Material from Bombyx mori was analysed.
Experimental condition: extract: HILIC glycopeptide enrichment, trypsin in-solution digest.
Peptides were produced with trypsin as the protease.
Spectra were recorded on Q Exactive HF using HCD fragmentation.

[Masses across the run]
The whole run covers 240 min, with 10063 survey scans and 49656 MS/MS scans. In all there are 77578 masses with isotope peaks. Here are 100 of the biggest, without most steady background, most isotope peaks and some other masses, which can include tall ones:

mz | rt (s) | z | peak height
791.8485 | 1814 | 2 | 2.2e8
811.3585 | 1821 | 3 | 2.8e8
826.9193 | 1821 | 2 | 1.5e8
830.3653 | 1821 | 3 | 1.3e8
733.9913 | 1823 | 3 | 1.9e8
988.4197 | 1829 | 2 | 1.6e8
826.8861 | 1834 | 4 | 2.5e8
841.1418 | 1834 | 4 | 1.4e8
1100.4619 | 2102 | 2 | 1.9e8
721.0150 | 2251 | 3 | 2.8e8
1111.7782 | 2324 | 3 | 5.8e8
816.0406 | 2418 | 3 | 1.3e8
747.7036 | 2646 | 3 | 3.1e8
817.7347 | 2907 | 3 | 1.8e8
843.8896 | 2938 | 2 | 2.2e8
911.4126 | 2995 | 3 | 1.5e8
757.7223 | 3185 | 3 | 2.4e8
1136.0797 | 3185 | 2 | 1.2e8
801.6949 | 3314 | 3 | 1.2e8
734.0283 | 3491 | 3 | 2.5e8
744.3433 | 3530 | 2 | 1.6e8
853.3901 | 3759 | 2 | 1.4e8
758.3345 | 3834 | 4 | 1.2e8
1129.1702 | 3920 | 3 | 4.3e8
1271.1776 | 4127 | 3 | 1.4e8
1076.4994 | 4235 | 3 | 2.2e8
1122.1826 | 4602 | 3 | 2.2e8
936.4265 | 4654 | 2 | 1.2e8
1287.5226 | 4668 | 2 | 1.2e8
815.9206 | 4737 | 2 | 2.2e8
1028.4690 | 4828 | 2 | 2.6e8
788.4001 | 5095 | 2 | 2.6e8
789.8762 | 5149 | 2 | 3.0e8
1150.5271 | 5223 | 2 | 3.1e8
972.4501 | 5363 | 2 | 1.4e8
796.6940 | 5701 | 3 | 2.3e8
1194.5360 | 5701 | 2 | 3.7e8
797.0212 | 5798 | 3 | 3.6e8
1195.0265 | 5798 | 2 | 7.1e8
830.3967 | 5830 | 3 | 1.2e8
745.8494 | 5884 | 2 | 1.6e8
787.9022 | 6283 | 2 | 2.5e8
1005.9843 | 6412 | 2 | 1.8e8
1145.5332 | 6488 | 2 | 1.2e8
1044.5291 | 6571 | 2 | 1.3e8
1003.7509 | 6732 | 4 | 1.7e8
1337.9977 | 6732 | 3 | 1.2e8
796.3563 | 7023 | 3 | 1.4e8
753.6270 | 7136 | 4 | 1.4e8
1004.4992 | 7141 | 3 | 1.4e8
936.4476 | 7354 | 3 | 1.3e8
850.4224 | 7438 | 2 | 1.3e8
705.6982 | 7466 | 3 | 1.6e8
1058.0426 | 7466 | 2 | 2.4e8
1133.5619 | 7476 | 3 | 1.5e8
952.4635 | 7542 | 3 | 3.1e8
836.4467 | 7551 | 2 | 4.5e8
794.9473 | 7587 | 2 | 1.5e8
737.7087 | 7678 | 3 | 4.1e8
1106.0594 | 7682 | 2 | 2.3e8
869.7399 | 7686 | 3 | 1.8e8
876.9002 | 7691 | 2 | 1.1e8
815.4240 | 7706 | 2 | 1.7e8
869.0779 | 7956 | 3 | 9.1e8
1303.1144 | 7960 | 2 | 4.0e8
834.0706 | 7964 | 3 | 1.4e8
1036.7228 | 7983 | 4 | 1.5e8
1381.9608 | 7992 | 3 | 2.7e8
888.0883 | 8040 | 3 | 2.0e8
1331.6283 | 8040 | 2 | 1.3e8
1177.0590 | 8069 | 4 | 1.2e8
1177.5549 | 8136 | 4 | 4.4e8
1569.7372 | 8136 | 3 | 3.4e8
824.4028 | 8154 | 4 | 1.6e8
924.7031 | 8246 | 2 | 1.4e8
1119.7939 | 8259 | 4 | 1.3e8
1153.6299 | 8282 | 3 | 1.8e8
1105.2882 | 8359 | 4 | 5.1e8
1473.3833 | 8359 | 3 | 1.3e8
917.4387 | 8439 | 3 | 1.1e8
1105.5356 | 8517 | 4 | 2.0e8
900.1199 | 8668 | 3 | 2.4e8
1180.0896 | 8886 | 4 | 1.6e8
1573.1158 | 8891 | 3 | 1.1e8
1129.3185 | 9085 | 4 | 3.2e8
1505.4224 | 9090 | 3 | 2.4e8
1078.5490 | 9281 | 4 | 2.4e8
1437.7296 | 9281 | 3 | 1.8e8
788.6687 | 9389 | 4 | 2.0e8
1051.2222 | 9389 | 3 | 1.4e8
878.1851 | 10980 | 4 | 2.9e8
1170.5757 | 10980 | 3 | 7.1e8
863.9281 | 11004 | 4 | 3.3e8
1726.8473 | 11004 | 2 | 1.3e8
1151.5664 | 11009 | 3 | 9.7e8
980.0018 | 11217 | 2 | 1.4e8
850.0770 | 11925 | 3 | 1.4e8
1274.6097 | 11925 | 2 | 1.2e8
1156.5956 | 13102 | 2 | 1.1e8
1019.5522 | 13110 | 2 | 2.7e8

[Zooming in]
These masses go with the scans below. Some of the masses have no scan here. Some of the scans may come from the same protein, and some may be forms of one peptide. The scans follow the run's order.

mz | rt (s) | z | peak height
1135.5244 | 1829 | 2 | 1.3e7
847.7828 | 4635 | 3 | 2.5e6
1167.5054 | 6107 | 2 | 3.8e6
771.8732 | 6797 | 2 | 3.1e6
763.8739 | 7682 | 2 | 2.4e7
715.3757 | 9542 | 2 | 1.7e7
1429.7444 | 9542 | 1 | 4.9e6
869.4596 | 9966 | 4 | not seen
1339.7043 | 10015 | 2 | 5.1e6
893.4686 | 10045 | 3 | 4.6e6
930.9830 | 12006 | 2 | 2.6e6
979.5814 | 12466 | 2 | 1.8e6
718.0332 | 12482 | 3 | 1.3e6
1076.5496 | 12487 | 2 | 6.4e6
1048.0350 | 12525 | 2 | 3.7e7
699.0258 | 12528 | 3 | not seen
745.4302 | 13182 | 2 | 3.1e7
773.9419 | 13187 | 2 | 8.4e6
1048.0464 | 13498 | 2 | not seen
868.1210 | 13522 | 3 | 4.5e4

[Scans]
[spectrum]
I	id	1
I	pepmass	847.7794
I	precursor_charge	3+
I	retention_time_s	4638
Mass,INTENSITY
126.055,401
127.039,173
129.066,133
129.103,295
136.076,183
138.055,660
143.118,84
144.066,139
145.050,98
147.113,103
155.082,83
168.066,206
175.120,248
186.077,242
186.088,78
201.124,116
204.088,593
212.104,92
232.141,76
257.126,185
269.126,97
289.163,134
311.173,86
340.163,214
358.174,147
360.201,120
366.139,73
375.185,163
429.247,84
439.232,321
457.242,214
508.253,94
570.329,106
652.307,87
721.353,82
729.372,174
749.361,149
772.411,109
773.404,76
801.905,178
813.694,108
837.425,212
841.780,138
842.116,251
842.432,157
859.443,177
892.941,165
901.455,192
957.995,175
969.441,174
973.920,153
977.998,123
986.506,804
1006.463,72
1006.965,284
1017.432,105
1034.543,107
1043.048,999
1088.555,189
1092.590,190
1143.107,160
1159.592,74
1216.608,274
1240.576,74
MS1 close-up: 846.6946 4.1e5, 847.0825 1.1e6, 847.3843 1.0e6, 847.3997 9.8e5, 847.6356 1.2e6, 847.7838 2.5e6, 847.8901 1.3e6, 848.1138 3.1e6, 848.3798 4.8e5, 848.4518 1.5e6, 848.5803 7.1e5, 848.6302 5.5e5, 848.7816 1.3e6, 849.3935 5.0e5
Fragment assignments:
y1+ 175.120
y2+ 232.141
y4+ 360.201
y8+ 772.411
y9+ 859.443
y11+ 1088.555
y12+ 1159.592
y13+ 1216.608
y17++ 801.905
y18++ 837.425
y19++ 901.455
y20++ 957.995
y21++ 986.506
y22++ 1043.048
y23++ 1092.590
y24++ 1143.107
b2+ 129.066
b3+ 257.126
b4+ 358.174
b5+ 457.242
b6+ 570.329
b21++ 977.998
y19-NH3++ 892.941
y22-NH3++ 1034.543
b4-H2O+ 340.163
b5-H2O+ 439.232
a5+ 429.247
parent-H2O+++ 841.780
int. GQ 186.088
int. TV 201.124
parent-H2O+++ iso1 842.116
Call: AGQTVIGLQAGSNKGATQSGQNLGAGR
Certainty: confident
Source protein: Transgelin (733016, Q1HPM4)

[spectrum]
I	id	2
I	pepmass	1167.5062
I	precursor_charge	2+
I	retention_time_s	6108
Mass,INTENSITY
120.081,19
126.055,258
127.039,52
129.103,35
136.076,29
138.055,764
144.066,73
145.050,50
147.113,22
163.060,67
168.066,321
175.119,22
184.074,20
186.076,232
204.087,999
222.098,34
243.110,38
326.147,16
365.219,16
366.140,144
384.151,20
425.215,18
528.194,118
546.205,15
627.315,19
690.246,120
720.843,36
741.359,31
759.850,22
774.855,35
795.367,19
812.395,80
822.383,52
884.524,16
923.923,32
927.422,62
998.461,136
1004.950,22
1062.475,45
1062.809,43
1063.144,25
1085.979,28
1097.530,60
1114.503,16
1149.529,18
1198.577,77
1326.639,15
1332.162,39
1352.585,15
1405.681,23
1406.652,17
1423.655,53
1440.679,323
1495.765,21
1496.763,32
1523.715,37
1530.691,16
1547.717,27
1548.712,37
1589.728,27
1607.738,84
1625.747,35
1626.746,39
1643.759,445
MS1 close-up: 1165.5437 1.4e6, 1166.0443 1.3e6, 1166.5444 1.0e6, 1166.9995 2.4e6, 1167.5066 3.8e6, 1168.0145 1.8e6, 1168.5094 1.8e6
Fragment assignments:
y1+ 147.113
y3+ 365.219
y5+ 627.315
y6+ 741.359
y7+ 812.395
y8+ 927.422
y9+ 998.461
y10+ 1097.530
y11+ 1198.577
y12+ 1326.639
b2+ 243.110
y1-H2O+ 129.103
y7-NH3+ 795.367
b3-H2O+ 326.147
b4-H2O+ 425.215
HexNAc fragment 138.055
HexNAc fragment 144.066
HexNAc-2H2O 168.066
HexNAc-H2O 186.076
HexNAc 204.087
HexHexNAc 366.140
Hex2HexNAc 528.194
Y0++ 720.843
Y1++ 822.383
Y2++ 923.923
Y3++ 1004.950
Y4++ 1085.979
Y0+ 1440.679
Y1+ 1643.759
imm. F 120.081
Call: N(+892.32)QTVADANFDAFK at M+1
Certainty: probable
Source protein: Yellow-f (E9L3Q2)

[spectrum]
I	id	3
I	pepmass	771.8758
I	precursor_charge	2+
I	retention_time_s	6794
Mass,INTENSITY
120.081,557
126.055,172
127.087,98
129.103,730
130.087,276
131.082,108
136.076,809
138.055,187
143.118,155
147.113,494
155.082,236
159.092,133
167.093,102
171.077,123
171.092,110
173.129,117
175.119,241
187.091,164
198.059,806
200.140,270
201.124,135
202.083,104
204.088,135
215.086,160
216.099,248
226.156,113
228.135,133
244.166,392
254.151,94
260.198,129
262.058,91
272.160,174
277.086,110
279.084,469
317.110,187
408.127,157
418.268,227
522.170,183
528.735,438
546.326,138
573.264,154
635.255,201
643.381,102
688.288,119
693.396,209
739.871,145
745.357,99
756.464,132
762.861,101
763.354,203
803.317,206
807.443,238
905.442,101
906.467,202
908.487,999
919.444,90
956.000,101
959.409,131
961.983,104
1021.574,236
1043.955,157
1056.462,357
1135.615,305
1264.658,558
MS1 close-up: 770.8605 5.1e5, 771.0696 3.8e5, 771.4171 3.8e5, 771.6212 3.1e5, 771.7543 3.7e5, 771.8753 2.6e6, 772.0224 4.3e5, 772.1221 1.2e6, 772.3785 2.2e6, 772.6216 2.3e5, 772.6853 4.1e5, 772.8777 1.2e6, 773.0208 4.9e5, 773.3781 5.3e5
Fragment assignments:
y1+ 147.113
y2+ 260.198
y4+ 418.268
y5+ 546.326
y6+ 693.396
y7+ 807.443
y8+ 908.487
y9+ 1021.574
y10+ 1135.615
y11+ 1264.658
b2+ 279.084
b3+ 408.127
b4+ 522.170
b5+ 635.255
y1-H2O+ 129.103
y1-NH3+ 130.087
b2-CH4SO+ 215.086
parent-CH4SO++ 739.871
parent-H2O++ 762.861
parent-NH3++ 763.354
int. SAI-H2O 254.151
int. SAI 272.160
imm. F 120.081
Call: MM(+15.99)ENITNFQSAIK
Certainty: likely
Lower-ranked matches: M(+15.99)MENITNFQSAIK [unlikely]
Too few site-determining ions to place the modification firmly.
Source protein: Transgelin (733016, Q1HPM4)

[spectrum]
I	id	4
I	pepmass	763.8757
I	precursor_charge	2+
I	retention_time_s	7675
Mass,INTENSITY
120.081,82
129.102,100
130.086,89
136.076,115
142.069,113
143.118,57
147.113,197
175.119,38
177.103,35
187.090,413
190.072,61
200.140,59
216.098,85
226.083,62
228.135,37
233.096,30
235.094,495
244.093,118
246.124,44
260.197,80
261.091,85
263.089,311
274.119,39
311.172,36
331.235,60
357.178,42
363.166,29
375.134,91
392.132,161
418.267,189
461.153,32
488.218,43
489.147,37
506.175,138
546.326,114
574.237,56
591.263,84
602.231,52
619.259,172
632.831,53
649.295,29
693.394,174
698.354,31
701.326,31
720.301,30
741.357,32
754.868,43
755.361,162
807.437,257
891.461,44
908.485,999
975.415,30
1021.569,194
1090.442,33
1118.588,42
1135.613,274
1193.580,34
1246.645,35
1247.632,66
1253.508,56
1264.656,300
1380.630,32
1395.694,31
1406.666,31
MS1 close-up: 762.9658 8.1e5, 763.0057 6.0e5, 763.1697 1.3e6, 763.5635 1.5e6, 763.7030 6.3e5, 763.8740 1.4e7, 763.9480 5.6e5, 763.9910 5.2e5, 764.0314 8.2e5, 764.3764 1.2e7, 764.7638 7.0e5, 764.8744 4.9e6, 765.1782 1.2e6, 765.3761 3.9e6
Fragment assignments:
y1+ 147.113
y2+ 260.197
y3+ 331.235
y4+ 418.267
y5+ 546.326
y6+ 693.394
y7+ 807.437
y8+ 908.485
y9+ 1021.569
y10+ 1135.613
y11+ 1264.656
y11++ 632.831
y12+ 1395.694
y12++ 698.354
b2+ 263.089
b3+ 392.132
b4+ 506.175
b5+ 619.259
b6+ 720.301
b12+ 1380.630
y1-H2O+ 129.102
y1-NH3+ 130.086
y8-NH3+ 891.461
y10-NH3+ 1118.588
y11-H2O+ 1246.645
y11-NH3+ 1247.632
b4-NH3+ 489.147
b5-NH3+ 602.231
a2+ 235.094
a5+ 591.263
parent-H2O++ 754.868
parent-NH3++ 755.361
int. NI-CO 200.140
int. TN 216.098
int. EN-H2O 226.083
int. NI 228.135
int. ME-CO 233.096
int. EN 244.093
int. ME 261.091
int. ENI 357.178
int. TNF 363.166
int. MEN 375.134
int. MENI 488.218
imm. F 120.081
Call: MMENITNFQSAIK
Certainty: confident
Source protein: Transgelin (733016, Q1HPM4)

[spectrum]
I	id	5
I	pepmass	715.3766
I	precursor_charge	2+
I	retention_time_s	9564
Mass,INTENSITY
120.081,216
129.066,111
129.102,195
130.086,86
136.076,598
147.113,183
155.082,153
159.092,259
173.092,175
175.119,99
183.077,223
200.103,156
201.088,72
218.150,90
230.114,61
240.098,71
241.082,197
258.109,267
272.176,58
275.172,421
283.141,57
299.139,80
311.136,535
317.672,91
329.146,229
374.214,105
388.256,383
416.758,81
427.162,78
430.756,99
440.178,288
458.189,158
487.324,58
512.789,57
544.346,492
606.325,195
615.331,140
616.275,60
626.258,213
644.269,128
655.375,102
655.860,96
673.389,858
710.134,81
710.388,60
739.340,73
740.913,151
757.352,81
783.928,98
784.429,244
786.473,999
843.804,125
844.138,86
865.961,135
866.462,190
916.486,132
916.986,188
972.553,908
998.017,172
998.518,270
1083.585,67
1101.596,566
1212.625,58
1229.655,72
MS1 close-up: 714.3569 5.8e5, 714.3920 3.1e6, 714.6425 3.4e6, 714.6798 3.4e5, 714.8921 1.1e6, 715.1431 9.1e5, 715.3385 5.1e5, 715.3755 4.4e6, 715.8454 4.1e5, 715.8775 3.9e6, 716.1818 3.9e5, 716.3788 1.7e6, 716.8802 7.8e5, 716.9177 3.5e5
Fragment assignments:
y1+ 147.113
y2+ 218.150
y3+ 275.172
y4+ 388.256
y5+ 487.324
y6+ 544.346
y7+ 673.389
y8+ 786.473
y9+ 972.553
y10+ 1101.596
y11+ 1229.655
y11++ 615.331
b2+ 201.088
b3+ 329.146
b4+ 458.189
b5+ 644.269
b6+ 757.352
y1-H2O+ 129.102
y1-NH3+ 130.086
y7-H2O+ 655.375
y10-H2O+ 1083.585
y11-NH3+ 1212.625
y11-H2O++ 606.325
b2-H2O+ 183.077
b3-H2O+ 311.136
b4-H2O+ 440.178
b5-H2O+ 626.258
b6-H2O+ 739.340
a2+ 173.092
a5+ 616.275
int. GA 129.066
int. AQ 200.103
int. QE-CO 230.114
int. QE-H2O 240.098
int. QE 258.109
imm. W 159.092
Call: EAQEWIEGVLGAK
Certainty: confident
Source protein: Transgelin (733016, Q1HPM4)

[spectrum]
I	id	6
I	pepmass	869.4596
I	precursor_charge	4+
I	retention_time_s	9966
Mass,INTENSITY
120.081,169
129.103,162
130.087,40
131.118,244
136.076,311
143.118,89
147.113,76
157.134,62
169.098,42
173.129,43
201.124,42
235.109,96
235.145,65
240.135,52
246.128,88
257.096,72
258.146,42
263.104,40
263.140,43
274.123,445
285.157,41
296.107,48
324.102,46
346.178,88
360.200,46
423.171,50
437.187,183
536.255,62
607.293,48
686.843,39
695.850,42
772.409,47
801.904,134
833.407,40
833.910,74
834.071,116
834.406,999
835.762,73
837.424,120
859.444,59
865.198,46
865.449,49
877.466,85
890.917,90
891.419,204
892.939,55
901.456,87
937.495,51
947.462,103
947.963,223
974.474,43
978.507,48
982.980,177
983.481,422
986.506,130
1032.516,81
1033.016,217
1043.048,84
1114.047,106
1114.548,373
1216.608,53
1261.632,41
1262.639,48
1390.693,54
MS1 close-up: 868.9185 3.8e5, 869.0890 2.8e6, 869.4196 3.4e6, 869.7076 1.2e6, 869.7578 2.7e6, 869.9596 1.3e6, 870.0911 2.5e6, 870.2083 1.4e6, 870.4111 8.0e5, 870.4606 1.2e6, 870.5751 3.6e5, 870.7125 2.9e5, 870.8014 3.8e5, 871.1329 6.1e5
Against scan 1, the neutral mass is about 933.49 Da heavier. Recurring here: that scan's y4+, y8+, y9+, y13+, y17++, y18++, y21++ and y22++.
Fragment assignments:
y4+ 360.200
y8+ 772.409
y9+ 859.444
y13+ 1216.608
y17++ 801.904
y18++ 837.424
y21++ 986.506
y22++ 1043.048
b2+ 263.104
b13+ 1390.693
b13++ 695.850
y19-NH3++ 892.939
b13-H2O++ 686.843
a2+ 235.109
parent-NH3++++ 865.198
imm. F 120.081
parent-NH3++++ iso1 865.449
Call: DFSDEVLKAGQTVIGLQAGSNKGATQSGQNLGAGR
Certainty: probable
Source protein: Transgelin (733016, Q1HPM4)
Probable co-eluting peptide: LC(+57.02)YVALDFEQEMQTAAASTSLEK/3 at m/z 869.09, with y1+ 147.113, b2+ 274.123, b3+ 437.187, b4+ 536.255, b5+ 607.293, y9+ 877.466

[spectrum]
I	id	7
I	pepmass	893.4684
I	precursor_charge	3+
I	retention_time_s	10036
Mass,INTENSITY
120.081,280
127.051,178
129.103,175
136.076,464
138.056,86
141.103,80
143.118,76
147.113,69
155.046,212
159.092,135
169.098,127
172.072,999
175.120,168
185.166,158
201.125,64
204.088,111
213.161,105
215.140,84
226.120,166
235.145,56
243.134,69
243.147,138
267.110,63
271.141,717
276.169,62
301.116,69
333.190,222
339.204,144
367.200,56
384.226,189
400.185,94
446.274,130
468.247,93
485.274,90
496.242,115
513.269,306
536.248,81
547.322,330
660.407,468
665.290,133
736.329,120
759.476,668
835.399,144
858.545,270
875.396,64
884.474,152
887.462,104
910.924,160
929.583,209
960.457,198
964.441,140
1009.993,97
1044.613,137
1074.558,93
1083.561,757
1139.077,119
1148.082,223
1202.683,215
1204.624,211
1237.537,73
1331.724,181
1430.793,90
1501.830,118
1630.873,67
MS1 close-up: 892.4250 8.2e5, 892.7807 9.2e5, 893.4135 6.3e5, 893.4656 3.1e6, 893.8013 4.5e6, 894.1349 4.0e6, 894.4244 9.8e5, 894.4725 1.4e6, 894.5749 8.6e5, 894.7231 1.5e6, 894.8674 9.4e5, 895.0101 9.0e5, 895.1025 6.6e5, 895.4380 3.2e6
Fragment assignments:
y1+ 175.120
y2+ 276.169
y3+ 333.190
y4+ 446.274
y5+ 547.322
y6+ 660.407
y7+ 759.476
y8+ 858.545
y9+ 929.583
y10+ 1044.613
y12+ 1202.683
y13+ 1331.724
y14+ 1430.793
y15+ 1501.830
y16+ 1630.873
y17++ 884.474
y21++ 1083.561
y22++ 1148.082
y23++ 1204.624
b2+ 172.072
b3+ 271.141
b4+ 384.226
b5+ 513.269
b17++ 875.396
b18++ 910.924
b19++ 960.457
b20++ 1009.993
y21-H2O++ 1074.558
y22-H2O++ 1139.077
b2-NH3+ 155.046
b4-NH3+ 367.200
b5-NH3+ 496.242
a3+ 243.147
a5+ 485.274
parent-H2O+++ 887.462
int. VL-CO 185.166
int. VL 213.161
int. IT 215.140
int. LE 243.134
int. HE 267.110
int. PDSVH 536.248
int. PDSVHE 665.290
Call: GNVLEPDSVHEAVEGTDAVVITLGTR
Certainty: confident
Source protein: NAD(P)-binding domain-containing protein (A0A8R2R8H8)

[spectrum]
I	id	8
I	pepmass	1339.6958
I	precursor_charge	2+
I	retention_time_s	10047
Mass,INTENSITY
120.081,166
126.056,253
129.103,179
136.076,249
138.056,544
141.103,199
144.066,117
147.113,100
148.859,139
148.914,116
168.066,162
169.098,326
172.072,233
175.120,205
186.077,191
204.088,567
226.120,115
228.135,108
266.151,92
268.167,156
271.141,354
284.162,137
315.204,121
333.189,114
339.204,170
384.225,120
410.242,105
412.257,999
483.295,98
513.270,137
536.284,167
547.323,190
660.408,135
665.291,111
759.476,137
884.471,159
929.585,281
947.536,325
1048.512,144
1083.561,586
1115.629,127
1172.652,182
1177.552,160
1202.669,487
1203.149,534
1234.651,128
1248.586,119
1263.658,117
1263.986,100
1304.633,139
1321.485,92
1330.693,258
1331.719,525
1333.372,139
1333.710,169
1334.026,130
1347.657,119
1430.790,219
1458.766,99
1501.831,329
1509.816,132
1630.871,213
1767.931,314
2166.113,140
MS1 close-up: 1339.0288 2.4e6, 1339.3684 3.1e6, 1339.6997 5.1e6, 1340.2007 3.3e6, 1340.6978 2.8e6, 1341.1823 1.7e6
The same neutral mass as scan 7, at another charge and at about the same time. The peaks in common include scan 7's y9+, y12+, y13+, y14+, y15+, y16+, y17++ and y21++.
Fragment assignments:
y1+ 175.120
y3+ 333.189
y5+ 547.323
y6+ 660.408
y7+ 759.476
y9+ 929.585
y12+ 1202.669
y13+ 1331.719
y14+ 1430.790
y15+ 1501.831
y16+ 1630.871
y17+ 1767.931
y17++ 884.471
y21+ 2166.113
y21++ 1083.561
b2+ 172.072
b3+ 271.141
b4+ 384.225
b5+ 513.270
b10+ 1048.512
b11+ 1177.552
b12+ 1248.586
b13+ 1347.657
parent-H2O++ 1330.693
int. PDSVHE 665.291
Call: GNVLEPDSVHEAVEGTDAVVITLGTR
Certainty: confident
Source protein: NAD(P)-binding domain-containing protein (A0A8R2R8H8)

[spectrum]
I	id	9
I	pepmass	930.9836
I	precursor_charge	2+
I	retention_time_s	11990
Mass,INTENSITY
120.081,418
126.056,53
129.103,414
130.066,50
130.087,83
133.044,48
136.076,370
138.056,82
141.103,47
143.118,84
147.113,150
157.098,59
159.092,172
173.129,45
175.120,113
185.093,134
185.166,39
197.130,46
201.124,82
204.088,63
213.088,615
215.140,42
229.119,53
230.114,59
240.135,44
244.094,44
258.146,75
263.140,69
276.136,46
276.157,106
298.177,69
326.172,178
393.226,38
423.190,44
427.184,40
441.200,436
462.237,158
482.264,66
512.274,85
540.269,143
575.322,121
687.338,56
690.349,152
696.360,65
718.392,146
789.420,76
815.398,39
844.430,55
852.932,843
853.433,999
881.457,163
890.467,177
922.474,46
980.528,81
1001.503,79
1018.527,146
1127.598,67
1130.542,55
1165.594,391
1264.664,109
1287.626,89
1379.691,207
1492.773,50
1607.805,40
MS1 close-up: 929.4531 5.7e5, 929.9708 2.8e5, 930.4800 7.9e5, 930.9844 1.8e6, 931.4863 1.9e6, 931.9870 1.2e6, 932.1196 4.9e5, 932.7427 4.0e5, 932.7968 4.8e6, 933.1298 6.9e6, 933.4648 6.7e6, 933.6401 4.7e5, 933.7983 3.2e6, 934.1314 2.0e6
Fragment assignments:
y1+ 147.113
y2+ 276.157
y3+ 462.237
y4+ 575.322
y5+ 690.349
y6+ 789.420
y7+ 890.467
y8+ 1018.527
y9+ 1165.594
y10+ 1264.664
y11+ 1379.691
y12+ 1492.773
y13+ 1607.805
y14++ 852.932
b2+ 157.098
b5+ 482.264
b7+ 696.360
y1-NH3+ 130.087
y2-H2O+ 258.146
y8-NH3+ 1001.503
a2+ 129.103
int. TV-CO 173.129
int. PD-CO 185.093
int. VP 197.130
int. TV 201.124
int. PD 213.088
int. DI 229.119
int. QT 230.114
int. FQ 276.136
int. PDI 326.172
int. PDID 441.200
int. PDIDV 540.269
int. PDIDVF 687.338
imm. F 120.081
imm. W 159.092
y14++ iso1 853.433
Call: GVPDIDVFQTVDLWEK
Certainty: confident
Source protein: Transgelin (733016, Q1HPM4)

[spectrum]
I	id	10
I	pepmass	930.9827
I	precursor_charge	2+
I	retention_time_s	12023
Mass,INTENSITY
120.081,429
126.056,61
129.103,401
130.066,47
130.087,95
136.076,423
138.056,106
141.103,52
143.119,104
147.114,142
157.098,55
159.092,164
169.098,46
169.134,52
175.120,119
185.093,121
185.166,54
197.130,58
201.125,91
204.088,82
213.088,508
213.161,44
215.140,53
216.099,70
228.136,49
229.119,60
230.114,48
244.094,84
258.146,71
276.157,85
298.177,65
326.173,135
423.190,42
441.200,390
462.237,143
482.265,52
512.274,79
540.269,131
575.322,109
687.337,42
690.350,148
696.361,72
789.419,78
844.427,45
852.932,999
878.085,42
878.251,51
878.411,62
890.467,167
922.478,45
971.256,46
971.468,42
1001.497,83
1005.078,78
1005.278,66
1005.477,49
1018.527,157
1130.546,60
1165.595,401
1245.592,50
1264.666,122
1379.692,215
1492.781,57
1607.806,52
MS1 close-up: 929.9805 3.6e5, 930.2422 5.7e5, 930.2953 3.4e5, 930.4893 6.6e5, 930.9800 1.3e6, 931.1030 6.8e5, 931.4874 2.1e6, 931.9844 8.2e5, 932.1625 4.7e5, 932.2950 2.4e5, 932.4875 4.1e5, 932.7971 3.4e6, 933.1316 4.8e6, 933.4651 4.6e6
The same precursor as scan 9. The peaks in common include scan 9's y7+, y8+, y9+, y10+, y11+, y12+, y13+ and y14++.
Fragment assignments:
y1+ 147.114
y2+ 276.157
y3+ 462.237
y4+ 575.322
y5+ 690.350
y6+ 789.419
y7+ 890.467
y8+ 1018.527
y9+ 1165.595
y10+ 1264.666
y11+ 1379.692
y12+ 1492.781
y13+ 1607.806
y14++ 852.932
b2+ 157.098
b5+ 482.265
b7+ 696.361
y1-NH3+ 130.087
y2-H2O+ 258.146
y8-NH3+ 1001.497
a2+ 129.103
int. VP-CO 169.134
int. PD-CO 185.093
int. VP 197.130
int. TV 201.125
int. PD 213.088
int. DI 229.119
int. QT 230.114
int. PDI 326.173
int. PDID 441.200
int. PDIDV 540.269
int. PDIDVF 687.337
imm. F 120.081
imm. W 159.092
Call: GVPDIDVFQTVDLWEK
Certainty: confident
Source protein: Transgelin (733016, Q1HPM4)

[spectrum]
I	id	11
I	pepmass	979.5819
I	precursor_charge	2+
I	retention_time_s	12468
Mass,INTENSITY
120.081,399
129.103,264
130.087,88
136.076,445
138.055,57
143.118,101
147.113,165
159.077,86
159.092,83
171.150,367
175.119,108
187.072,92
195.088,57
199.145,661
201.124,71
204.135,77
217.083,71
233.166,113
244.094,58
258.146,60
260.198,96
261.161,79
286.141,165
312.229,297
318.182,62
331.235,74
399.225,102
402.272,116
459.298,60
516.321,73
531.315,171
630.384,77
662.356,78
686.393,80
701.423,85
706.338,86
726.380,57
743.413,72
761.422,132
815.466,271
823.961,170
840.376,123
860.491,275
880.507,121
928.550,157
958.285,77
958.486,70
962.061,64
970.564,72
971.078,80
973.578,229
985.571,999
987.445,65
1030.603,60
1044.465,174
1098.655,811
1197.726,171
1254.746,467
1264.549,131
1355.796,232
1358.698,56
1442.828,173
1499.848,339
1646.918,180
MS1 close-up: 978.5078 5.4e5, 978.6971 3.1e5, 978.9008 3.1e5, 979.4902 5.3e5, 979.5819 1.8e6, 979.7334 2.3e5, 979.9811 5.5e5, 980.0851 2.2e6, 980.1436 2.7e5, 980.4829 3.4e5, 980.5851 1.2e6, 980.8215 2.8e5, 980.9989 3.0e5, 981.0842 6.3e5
Fragment assignments:
y1+ 147.113
y2+ 260.198
y3+ 331.235
y4+ 402.272
y5+ 531.315
y6+ 630.384
y7+ 701.423
y8+ 815.466
y9+ 928.550
y10+ 985.571
y11+ 1098.655
y12+ 1197.726
y13+ 1254.746
y14+ 1355.796
y15+ 1442.828
y16+ 1499.848
y17+ 1646.918
y17++ 823.961
y18++ 880.507
b2+ 199.145
b3+ 312.229
b4+ 459.298
b5+ 516.321
b8+ 761.422
b9+ 860.491
b10+ 973.578
b11+ 1030.603
y1-H2O+ 129.103
y1-NH3+ 130.087
b7-H2O+ 686.393
b8-H2O+ 743.413
a2+ 171.150
parent-H2O++ 970.564
int. TG 159.077
int. IF-CO 233.166
int. TGV 258.146
int. IF 261.161
int. IFG 318.182
imm. F 120.081
Call: VVIFGSTGVIGLNAVEAALK
Certainty: confident
Source protein: NAD(P)-binding domain-containing protein (A0A8R2R8H8)

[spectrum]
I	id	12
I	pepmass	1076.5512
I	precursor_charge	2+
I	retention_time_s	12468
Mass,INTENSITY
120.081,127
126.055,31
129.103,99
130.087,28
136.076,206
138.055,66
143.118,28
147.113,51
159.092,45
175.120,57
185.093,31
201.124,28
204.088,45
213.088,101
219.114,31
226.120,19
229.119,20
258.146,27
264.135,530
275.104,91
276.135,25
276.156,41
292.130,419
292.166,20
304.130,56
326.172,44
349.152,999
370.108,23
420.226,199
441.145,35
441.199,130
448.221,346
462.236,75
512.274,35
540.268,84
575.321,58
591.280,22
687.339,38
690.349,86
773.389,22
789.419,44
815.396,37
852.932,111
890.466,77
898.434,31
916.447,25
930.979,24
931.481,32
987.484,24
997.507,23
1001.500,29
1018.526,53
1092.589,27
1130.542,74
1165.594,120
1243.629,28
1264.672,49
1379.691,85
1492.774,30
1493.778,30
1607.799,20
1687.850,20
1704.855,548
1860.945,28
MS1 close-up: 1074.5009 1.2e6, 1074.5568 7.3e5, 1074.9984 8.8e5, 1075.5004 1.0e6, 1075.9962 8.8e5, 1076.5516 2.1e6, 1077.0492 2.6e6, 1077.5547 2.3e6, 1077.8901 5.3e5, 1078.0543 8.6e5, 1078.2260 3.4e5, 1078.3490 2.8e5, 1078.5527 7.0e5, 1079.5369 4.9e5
Compared with scan 9, the neutral mass is about 291.14 Da heavier. The peaks in common include scan 9's y7+, y8+, y9+, y10+, y11+, y12+, y13+ and y14++. Shifted by that mass: scan 9's b5+ to 773.389 (b7+ here), b7+ to 987.484 (b9+ here).
Fragment assignments:
y1+ 147.113
y2+ 276.156
y3+ 462.236
y4+ 575.321
y5+ 690.349
y6+ 789.419
y7+ 890.466
y8+ 1018.526
y9+ 1165.594
y10+ 1264.672
y11+ 1379.691
y12+ 1492.774
y13+ 1607.799
y14+ 1704.855
y14++ 852.932
y16+ 1860.945
y16++ 930.979
b2+ 292.130
b3+ 349.152
b4+ 448.221
b7+ 773.389
b9+ 987.484
y1-H2O+ 129.103
y1-NH3+ 130.087
y2-H2O+ 258.146
y8-NH3+ 1001.500
a2+ 264.135
a4+ 420.226
int. PD-CO 185.093
int. TV 201.124
int. PD 213.088
int. DI 229.119
int. FQ 276.135
int. PDI 326.172
int. PDID 441.199
int. PDIDV 540.268
int. PDIDVF 687.339
imm. F 120.081
imm. Y 136.076
imm. W 159.092
y16++ iso1 931.481
y12+ iso1 1493.778
Call: (+57.02)-AYGVPDIDVFQTVDLWEK
Certainty: likely
Source protein: Transgelin (733016, Q1HPM4), if the peptide is right

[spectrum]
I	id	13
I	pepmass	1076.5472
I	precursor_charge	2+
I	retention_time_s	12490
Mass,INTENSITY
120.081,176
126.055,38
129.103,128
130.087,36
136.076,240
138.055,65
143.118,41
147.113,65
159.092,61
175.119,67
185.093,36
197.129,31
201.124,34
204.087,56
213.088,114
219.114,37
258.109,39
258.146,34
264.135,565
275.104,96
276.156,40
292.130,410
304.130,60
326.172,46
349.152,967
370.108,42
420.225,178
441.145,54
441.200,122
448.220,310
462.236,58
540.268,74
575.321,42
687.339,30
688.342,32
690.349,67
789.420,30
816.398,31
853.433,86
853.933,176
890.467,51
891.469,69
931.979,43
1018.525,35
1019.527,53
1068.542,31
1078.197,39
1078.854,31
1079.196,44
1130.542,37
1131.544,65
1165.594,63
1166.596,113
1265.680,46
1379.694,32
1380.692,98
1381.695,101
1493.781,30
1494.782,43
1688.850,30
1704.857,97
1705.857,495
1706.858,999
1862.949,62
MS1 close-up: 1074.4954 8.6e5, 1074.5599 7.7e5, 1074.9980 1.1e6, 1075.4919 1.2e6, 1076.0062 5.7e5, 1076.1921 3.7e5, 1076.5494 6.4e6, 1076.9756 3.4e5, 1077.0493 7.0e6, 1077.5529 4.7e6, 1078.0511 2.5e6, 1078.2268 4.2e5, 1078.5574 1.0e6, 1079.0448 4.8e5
Against scan 9, this peptide measures about 291.13 Da heavier. The peaks in common include that scan's y3+, y4+, y5+, y6+, y7+, y8+, y9+ and y11+. Moved by the same mass: scan 9's b2+ to 448.220 (b4+ here).
Fragment assignments:
y1+ 147.113
y2+ 276.156
y3+ 462.236
y4+ 575.321
y5+ 690.349
y6+ 789.420
y7+ 890.467
y8+ 1018.525
y9+ 1165.594
y11+ 1379.694
y14+ 1704.857
b2+ 292.130
b3+ 349.152
b4+ 448.220
y1-H2O+ 129.103
y1-NH3+ 130.087
y2-H2O+ 258.146
a2+ 264.135
a4+ 420.225
int. PD-CO 185.093
int. VP 197.129
int. TV 201.124
int. PD 213.088
int. PDI 326.172
int. PDID 441.200
int. PDIDV 540.268
int. PDIDVF 687.339
imm. F 120.081
imm. Y 136.076
imm. W 159.092
Call: (+57.02)-AYGVPDIDVFQTVDLWEK
Certainty: likely
Source protein: Transgelin (733016, Q1HPM4), if the peptide is right

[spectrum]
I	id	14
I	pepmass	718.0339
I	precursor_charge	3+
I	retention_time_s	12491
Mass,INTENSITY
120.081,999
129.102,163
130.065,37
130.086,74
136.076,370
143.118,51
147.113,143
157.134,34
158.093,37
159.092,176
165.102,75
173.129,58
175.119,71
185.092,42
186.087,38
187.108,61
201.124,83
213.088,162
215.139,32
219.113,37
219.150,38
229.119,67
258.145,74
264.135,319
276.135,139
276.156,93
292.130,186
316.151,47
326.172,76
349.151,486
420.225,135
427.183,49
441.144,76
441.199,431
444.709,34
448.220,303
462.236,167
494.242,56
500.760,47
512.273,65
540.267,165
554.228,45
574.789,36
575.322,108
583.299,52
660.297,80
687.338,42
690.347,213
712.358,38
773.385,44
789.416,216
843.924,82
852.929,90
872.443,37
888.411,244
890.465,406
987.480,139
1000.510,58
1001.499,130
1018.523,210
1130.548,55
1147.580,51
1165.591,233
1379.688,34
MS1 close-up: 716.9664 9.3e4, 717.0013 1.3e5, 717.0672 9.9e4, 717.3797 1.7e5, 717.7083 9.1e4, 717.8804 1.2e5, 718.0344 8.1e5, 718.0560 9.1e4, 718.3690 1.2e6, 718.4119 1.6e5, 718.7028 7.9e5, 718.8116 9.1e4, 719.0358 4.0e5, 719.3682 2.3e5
Compared with scan 9, the neutral mass is about 291.13 Da heavier. The peaks in common include that scan's y4+, y5+, y6+, y7+, y8+, y9+, y11+ and y14++. Shifted by that mass: that scan's b2+ to 448.220 (b4+ here), b5+ to 773.385 (b7+ here), b7+ to 987.480 (b9+ here).
Fragment assignments:
y1+ 147.113
y2+ 276.156
y3+ 462.236
y4+ 575.322
y5+ 690.347
y6+ 789.416
y7+ 890.465
y8+ 1018.523
y9+ 1165.591
y9++ 583.299
y11+ 1379.688
y14++ 852.929
b2+ 292.130
b3+ 349.151
b4+ 448.220
b6+ 660.297
b7+ 773.385
b8+ 888.411
b9+ 987.480
y1-H2O+ 129.102
y1-NH3+ 130.086
y2-H2O+ 258.145
y8-H2O+ 1000.510
y8-NH3+ 1001.499
y8-H2O++ 500.760
y9-H2O+ 1147.580
y9-NH3++ 574.789
y14-H2O++ 843.924
a2+ 264.135
a4+ 420.225
int. TV-CO 173.129
int. PD-CO 185.092
int. TV 201.124
int. PD 213.088
int. DI 229.119
int. FQ 276.135
int. TVD 316.151
int. PDI 326.172
int. PDID 441.199
int. PDIDV 540.267
int. PDIDVF 687.338
imm. F 120.081
imm. Y 136.076
imm. W 159.092
Call: (+57.02)-AYGVPDIDVFQTVDLWEK
Certainty: likely
Source protein: Transgelin (733016, Q1HPM4), if the peptide is right

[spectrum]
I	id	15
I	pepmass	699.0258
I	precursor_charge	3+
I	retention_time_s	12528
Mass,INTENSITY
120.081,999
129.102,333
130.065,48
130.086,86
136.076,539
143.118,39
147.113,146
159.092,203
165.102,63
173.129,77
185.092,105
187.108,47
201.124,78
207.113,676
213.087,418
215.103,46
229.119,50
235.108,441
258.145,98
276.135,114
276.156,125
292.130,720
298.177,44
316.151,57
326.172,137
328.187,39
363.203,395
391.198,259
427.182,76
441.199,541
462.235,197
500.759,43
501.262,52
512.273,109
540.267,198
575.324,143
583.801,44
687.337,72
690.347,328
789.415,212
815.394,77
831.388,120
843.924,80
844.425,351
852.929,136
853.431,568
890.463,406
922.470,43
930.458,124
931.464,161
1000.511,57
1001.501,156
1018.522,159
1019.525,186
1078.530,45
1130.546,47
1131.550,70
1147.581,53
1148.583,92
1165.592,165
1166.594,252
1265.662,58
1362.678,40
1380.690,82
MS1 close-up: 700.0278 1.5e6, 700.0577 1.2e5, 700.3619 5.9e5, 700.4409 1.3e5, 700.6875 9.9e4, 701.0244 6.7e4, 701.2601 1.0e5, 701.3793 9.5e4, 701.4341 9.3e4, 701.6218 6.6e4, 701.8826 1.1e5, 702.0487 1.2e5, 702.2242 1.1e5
Relative to scan 9, the neutral mass is about 234.10 Da heavier. The peaks in common include scan 9's y3+, y4+, y5+, y6+, y7+, y8+, y9+ and y14++. Moved by the same mass: that scan's b2+ to 391.198 (b4+ here), b7+ to 930.458 (b9+ here).
Fragment assignments:
y1+ 147.113
y2+ 276.156
y3+ 462.235
y4+ 575.324
y5+ 690.347
y6+ 789.415
y7+ 890.463
y8+ 1018.522
y9+ 1165.592
y14++ 852.929
b2+ 235.108
b3+ 292.130
b4+ 391.198
b8+ 831.388
b9+ 930.458
y1-H2O+ 129.102
y1-NH3+ 130.086
y2-H2O+ 258.145
y8-H2O+ 1000.511
y8-NH3+ 1001.501
y8-H2O++ 500.759
y9-H2O+ 1147.581
y14-H2O++ 843.924
a2+ 207.113
a4+ 363.203
int. TV-CO 173.129
int. PD-CO 185.092
int. DV-CO 187.108
int. TV 201.124
int. PD 213.087
int. DV 215.103
int. DI 229.119
int. FQ 276.135
int. TVD 316.151
int. PDI 326.172
int. IDV 328.187
int. PDID 441.199
int. PDIDV 540.267
int. PDIDVF 687.337
imm. F 120.081
imm. Y 136.076
imm. W 159.092
y8-H2O++ iso1 501.262
y8+ iso1 1019.525
Call: AYGVPDIDVFQTVDLWEK
Certainty: confident
Source protein: Transgelin (733016, Q1HPM4)

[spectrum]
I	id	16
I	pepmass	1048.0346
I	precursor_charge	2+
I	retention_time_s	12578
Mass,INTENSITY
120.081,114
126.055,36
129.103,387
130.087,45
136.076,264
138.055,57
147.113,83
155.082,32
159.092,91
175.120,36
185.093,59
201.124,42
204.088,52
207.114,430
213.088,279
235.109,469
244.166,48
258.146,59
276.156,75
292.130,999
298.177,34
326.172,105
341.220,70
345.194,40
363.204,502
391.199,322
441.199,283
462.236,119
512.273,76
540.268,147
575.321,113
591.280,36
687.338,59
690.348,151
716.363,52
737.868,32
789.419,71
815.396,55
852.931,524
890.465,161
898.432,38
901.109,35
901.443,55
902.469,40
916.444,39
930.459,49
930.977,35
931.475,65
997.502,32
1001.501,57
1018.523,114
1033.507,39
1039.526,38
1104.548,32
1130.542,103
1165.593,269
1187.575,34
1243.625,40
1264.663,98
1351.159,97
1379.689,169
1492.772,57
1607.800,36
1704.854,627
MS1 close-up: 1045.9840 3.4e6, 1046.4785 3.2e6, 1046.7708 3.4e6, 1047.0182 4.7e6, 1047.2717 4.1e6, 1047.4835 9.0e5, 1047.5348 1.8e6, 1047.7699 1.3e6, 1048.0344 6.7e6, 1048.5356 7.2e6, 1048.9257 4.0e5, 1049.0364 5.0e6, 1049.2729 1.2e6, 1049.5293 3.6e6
The same neutral mass as scan 15, at another charge. Shared peaks include scan 15's y3+, y4+, y5+, y6+, y7+, y8+, y9+ and y14++.
Fragment assignments:
y1+ 147.113
y2+ 276.156
y3+ 462.236
y4+ 575.321
y5+ 690.348
y6+ 789.419
y7+ 890.465
y8+ 1018.523
y9+ 1165.593
y10+ 1264.663
y11+ 1379.689
y12+ 1492.772
y13+ 1607.800
y14+ 1704.854
y14++ 852.931
y15++ 902.469
y16++ 930.977
b2+ 235.109
b3+ 292.130
b4+ 391.199
b7+ 716.363
b9+ 930.459
y1-H2O+ 129.103
y1-NH3+ 130.087
y2-H2O+ 258.146
y8-NH3+ 1001.501
b11-H2O+ 1187.575
a2+ 207.114
a4+ 363.204
int. PD-CO 185.093
int. TV 201.124
int. PD 213.088
int. PDI 326.172
int. PDID 441.199
int. PDIDV 540.268
int. PDIDVF 687.338
imm. F 120.081
imm. Y 136.076
imm. W 159.092
y16++ iso1 931.475
Call: AYGVPDIDVFQTVDLWEK
Certainty: confident
Source protein: Transgelin (733016, Q1HPM4)

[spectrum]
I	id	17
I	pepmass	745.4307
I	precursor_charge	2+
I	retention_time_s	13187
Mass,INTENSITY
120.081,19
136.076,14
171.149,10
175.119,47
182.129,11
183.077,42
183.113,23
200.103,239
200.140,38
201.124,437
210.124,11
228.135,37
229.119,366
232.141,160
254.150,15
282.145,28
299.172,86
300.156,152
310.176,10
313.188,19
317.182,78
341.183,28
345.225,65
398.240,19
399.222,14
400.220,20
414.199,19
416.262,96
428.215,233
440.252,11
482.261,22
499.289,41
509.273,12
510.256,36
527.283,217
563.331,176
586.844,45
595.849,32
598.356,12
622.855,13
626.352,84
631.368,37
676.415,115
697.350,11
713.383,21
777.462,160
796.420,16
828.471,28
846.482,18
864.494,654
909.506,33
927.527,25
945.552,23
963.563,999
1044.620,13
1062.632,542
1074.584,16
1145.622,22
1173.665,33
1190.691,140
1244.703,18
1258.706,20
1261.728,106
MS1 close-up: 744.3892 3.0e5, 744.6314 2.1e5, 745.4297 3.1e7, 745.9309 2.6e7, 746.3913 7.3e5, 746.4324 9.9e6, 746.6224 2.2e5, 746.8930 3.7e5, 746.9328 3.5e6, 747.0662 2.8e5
Fragment assignments:
y1+ 175.119
y2+ 232.141
y3+ 345.225
y4+ 416.262
y5+ 563.331
y6+ 676.415
y7+ 777.462
y8+ 864.494
y9+ 963.563
y10+ 1062.632
y11+ 1190.691
y11++ 595.849
y12+ 1261.728
y12++ 631.368
b2+ 229.119
b3+ 300.156
b4+ 428.215
b5+ 527.283
b6+ 626.352
b7+ 713.383
b10+ 1074.584
b11+ 1145.622
b12+ 1258.706
y8-H2O+ 846.482
y9-H2O+ 945.552
y10-H2O+ 1044.620
y11-NH3+ 1173.665
y11-H2O++ 586.844
y12-NH3+ 1244.703
y12-NH3++ 622.855
b3-H2O+ 282.145
b5-H2O+ 509.273
b5-NH3+ 510.256
b8-H2O+ 796.420
b9-H2O+ 909.506
a2+ 201.124
a4+ 400.220
a5+ 499.289
a6+ 598.356
int. AQ 200.103
int. QV-CO 200.140
int. QV 228.135
int. AQV 299.172
int. IAQ 313.188
int. AQVV 398.240
imm. F 120.081
Call: DIAQVVSTLFALGR
Certainty: confident
Source protein: Transgelin (733016, Q1HPM4)

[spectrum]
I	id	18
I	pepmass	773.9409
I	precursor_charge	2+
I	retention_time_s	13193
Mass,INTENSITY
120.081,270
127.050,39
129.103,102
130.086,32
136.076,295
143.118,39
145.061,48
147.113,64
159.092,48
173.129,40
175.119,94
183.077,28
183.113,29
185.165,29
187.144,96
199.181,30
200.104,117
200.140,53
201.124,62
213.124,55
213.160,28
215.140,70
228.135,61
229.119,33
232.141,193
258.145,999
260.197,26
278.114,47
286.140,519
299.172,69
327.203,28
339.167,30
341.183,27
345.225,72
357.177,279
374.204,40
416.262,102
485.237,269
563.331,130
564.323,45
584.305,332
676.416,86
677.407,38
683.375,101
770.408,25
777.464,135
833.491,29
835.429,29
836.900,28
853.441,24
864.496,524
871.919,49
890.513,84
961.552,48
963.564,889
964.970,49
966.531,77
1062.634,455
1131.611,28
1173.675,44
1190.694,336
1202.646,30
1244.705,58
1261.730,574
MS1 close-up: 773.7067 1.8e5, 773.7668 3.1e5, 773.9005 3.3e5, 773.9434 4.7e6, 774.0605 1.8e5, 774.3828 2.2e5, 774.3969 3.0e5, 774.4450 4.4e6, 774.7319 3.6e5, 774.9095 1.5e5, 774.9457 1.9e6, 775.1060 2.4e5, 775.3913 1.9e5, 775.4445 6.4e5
Compared with scan 17, the neutral mass is about 57.02 Da heavier. The peaks in common include that scan's y5+, y6+, y7+, y8+, y9+, y10+, y11+ and y12+. Shifted by that mass: that scan's b2+ to 286.140, b3+ to 357.177, b4+ to 485.237, b5+ to 584.305, b6+ to 683.375.
Fragment assignments:
y1+ 175.119
y2+ 232.141
y3+ 345.225
y4+ 416.262
y5+ 563.331
y6+ 676.416
y7+ 777.464
y8+ 864.496
y9+ 963.564
y10+ 1062.634
y11+ 1190.694
y12+ 1261.730
b2+ 286.140
b3+ 357.177
b4+ 485.237
b5+ 584.305
b6+ 683.375
b7+ 770.408
b10+ 1131.611
b11+ 1202.646
y11-NH3+ 1173.675
y12-NH3+ 1244.705
b3-H2O+ 339.167
b8-H2O+ 853.441
b9-H2O+ 966.531
a1+ 145.061
a2+ 258.145
int. TL-CO 187.144
int. AQ 200.104
int. QV-CO 200.140
int. TL 215.140
int. QV 228.135
int. AQV 299.172
int. QVV 327.203
imm. F 120.081
Call: (+57.02)-DIAQVVSTLFALGR
Certainty: possible
Lower-ranked matches: D(+57.02)IAQVVSTLFALGR [unlikely]
Too few site-determining ions to place the modification firmly.
Source protein: Transgelin (733016, Q1HPM4), if the peptide is right

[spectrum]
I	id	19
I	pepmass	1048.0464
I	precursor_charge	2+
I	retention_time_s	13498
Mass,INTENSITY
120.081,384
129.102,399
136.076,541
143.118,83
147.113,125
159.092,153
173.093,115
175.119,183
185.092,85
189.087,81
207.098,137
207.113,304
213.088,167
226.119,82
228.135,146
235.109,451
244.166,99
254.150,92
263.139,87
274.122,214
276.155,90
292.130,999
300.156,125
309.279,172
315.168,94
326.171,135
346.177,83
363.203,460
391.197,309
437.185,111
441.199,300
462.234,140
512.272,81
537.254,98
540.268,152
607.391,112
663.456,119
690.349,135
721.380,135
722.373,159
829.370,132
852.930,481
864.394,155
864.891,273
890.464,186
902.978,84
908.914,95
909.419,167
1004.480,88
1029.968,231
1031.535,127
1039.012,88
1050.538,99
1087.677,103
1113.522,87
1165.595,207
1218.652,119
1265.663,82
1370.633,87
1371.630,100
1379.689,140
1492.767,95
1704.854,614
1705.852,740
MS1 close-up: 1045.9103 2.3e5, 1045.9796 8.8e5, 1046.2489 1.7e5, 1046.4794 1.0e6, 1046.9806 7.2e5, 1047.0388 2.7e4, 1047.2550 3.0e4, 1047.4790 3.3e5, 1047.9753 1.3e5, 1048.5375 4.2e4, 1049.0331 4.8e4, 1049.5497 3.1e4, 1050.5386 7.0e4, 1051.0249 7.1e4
Same neutral mass as scan 15, in a different charge state, but 16 min later. The peaks in common include that scan's b4+, y1+, y2+, y3+, y5+, y7+, y9+ and y14++.
Fragment assignments:
y1+ 147.113
y2+ 276.155
y3+ 462.234
y5+ 690.349
y7+ 890.464
y9+ 1165.595
y11+ 1379.689
y12+ 1492.767
y14+ 1704.854
y14++ 852.930
b2+ 235.109
b3+ 292.130
b4+ 391.197
y1-H2O+ 129.102
b3-H2O+ 274.122
a2+ 207.113
a4+ 363.203
parent-H2O++ 1039.012
int. PD-CO 185.092
int. PD 213.088
int. GVP 254.150
int. PDI 326.171
int. PDID 441.199
int. PDIDV 540.268
imm. F 120.081
imm. Y 136.076
imm. W 159.092
y14+ iso1 1705.852
Call: AYGVPDIDVFQTVDLWEK
Certainty: probable
Source protein: Transgelin (733016, Q1HPM4)

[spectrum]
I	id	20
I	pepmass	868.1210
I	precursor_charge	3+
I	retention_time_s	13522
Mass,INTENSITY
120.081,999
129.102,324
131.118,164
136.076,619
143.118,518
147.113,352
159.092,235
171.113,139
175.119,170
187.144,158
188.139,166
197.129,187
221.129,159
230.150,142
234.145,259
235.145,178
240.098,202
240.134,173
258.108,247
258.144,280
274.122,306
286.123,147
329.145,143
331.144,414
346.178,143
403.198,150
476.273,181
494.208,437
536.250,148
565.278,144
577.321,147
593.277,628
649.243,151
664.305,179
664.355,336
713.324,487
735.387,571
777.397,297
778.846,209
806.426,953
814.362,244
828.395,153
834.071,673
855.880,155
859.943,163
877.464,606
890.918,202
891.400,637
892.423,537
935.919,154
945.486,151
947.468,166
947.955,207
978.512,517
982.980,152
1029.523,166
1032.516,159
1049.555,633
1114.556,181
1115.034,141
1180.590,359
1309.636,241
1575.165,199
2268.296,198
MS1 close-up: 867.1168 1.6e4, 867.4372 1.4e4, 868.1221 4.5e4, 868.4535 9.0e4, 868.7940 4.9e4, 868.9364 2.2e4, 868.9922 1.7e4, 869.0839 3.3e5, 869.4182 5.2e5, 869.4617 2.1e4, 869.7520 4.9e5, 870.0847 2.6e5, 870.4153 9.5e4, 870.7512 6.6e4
Fragment assignments: no assignments
Call: no confident match
A peptide near this m/z would explain some peaks: LC(+57.02)YVALDFEQEMQTAAASTSLEK/3 at m/z 869.08, with y1+ 147.113, b2+ 274.122, y4+ 476.273, b4+ 536.250, y5+ 577.321, y6+ 664.355, y7+ 735.387, y8+ 806.426, y9+ 877.464, y10+ 978.512

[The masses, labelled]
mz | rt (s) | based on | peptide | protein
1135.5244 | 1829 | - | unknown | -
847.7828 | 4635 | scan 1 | AGQTVIGLQAGSNKGATQSGQNLGAGR | Transgelin (Q1HPM4)
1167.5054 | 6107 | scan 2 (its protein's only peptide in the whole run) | N(+892.32)QTVADANFDAFK at M+1 | Yellow-f (E9L3Q2) (rests on one peptide)
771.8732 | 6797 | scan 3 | MM(+15.99)ENITNFQSAIK (site uncertain) | Transgelin (Q1HPM4)
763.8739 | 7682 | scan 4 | MMENITNFQSAIK | Transgelin (Q1HPM4)
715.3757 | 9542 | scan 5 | EAQEWIEGVLGAK | Transgelin (Q1HPM4)
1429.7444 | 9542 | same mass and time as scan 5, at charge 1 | EAQEWIEGVLGAK | Transgelin (Q1HPM4)
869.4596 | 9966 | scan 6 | DFSDEVLKAGQTVIGLQAGSNKGATQSGQNLGAGR | Transgelin (Q1HPM4)
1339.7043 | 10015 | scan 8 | GNVLEPDSVHEAVEGTDAVVITLGTR | NAD(P)-binding domain-containing protein (A0A8R2R8H8)
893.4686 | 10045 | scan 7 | GNVLEPDSVHEAVEGTDAVVITLGTR | NAD(P)-binding domain-containing protein (A0A8R2R8H8)
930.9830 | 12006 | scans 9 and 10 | GVPDIDVFQTVDLWEK | Transgelin (Q1HPM4)
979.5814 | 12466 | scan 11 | VVIFGSTGVIGLNAVEAALK | NAD(P)-binding domain-containing protein (A0A8R2R8H8)
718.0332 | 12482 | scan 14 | (+57.02)-AYGVPDIDVFQTVDLWEK (uncertain) | Transgelin (Q1HPM4), if the peptide is right
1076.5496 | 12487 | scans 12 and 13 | (+57.02)-AYGVPDIDVFQTVDLWEK (uncertain) | Transgelin (Q1HPM4), if the peptide is right
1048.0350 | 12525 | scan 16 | AYGVPDIDVFQTVDLWEK | Transgelin (Q1HPM4)
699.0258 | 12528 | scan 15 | AYGVPDIDVFQTVDLWEK | Transgelin (Q1HPM4)
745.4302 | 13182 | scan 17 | DIAQVVSTLFALGR | Transgelin (Q1HPM4)
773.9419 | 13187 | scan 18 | (+57.02)-DIAQVVSTLFALGR (uncertain) | Transgelin (Q1HPM4), if the peptide is right
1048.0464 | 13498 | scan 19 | AYGVPDIDVFQTVDLWEK | Transgelin (Q1HPM4)
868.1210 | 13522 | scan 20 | unknown | -

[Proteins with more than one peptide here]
- Scans 1, 3, 4, 5, 6, 9, 10, 15, 16, 17 and 19: 7 peptides of Transgelin (733016, Q1HPM4). These scans cover residues 22-34, 75-105, 107-120 and 144-178 of its 184 residues. Scans 12, 13, 14 and 18 may belong here too.
- Scans 7, 8 and 11: 2 peptides of NAD(P)-binding domain-containing protein (A0A8R2R8H8). These scans cover residues 4-23 and 51-76 of its 205 residues.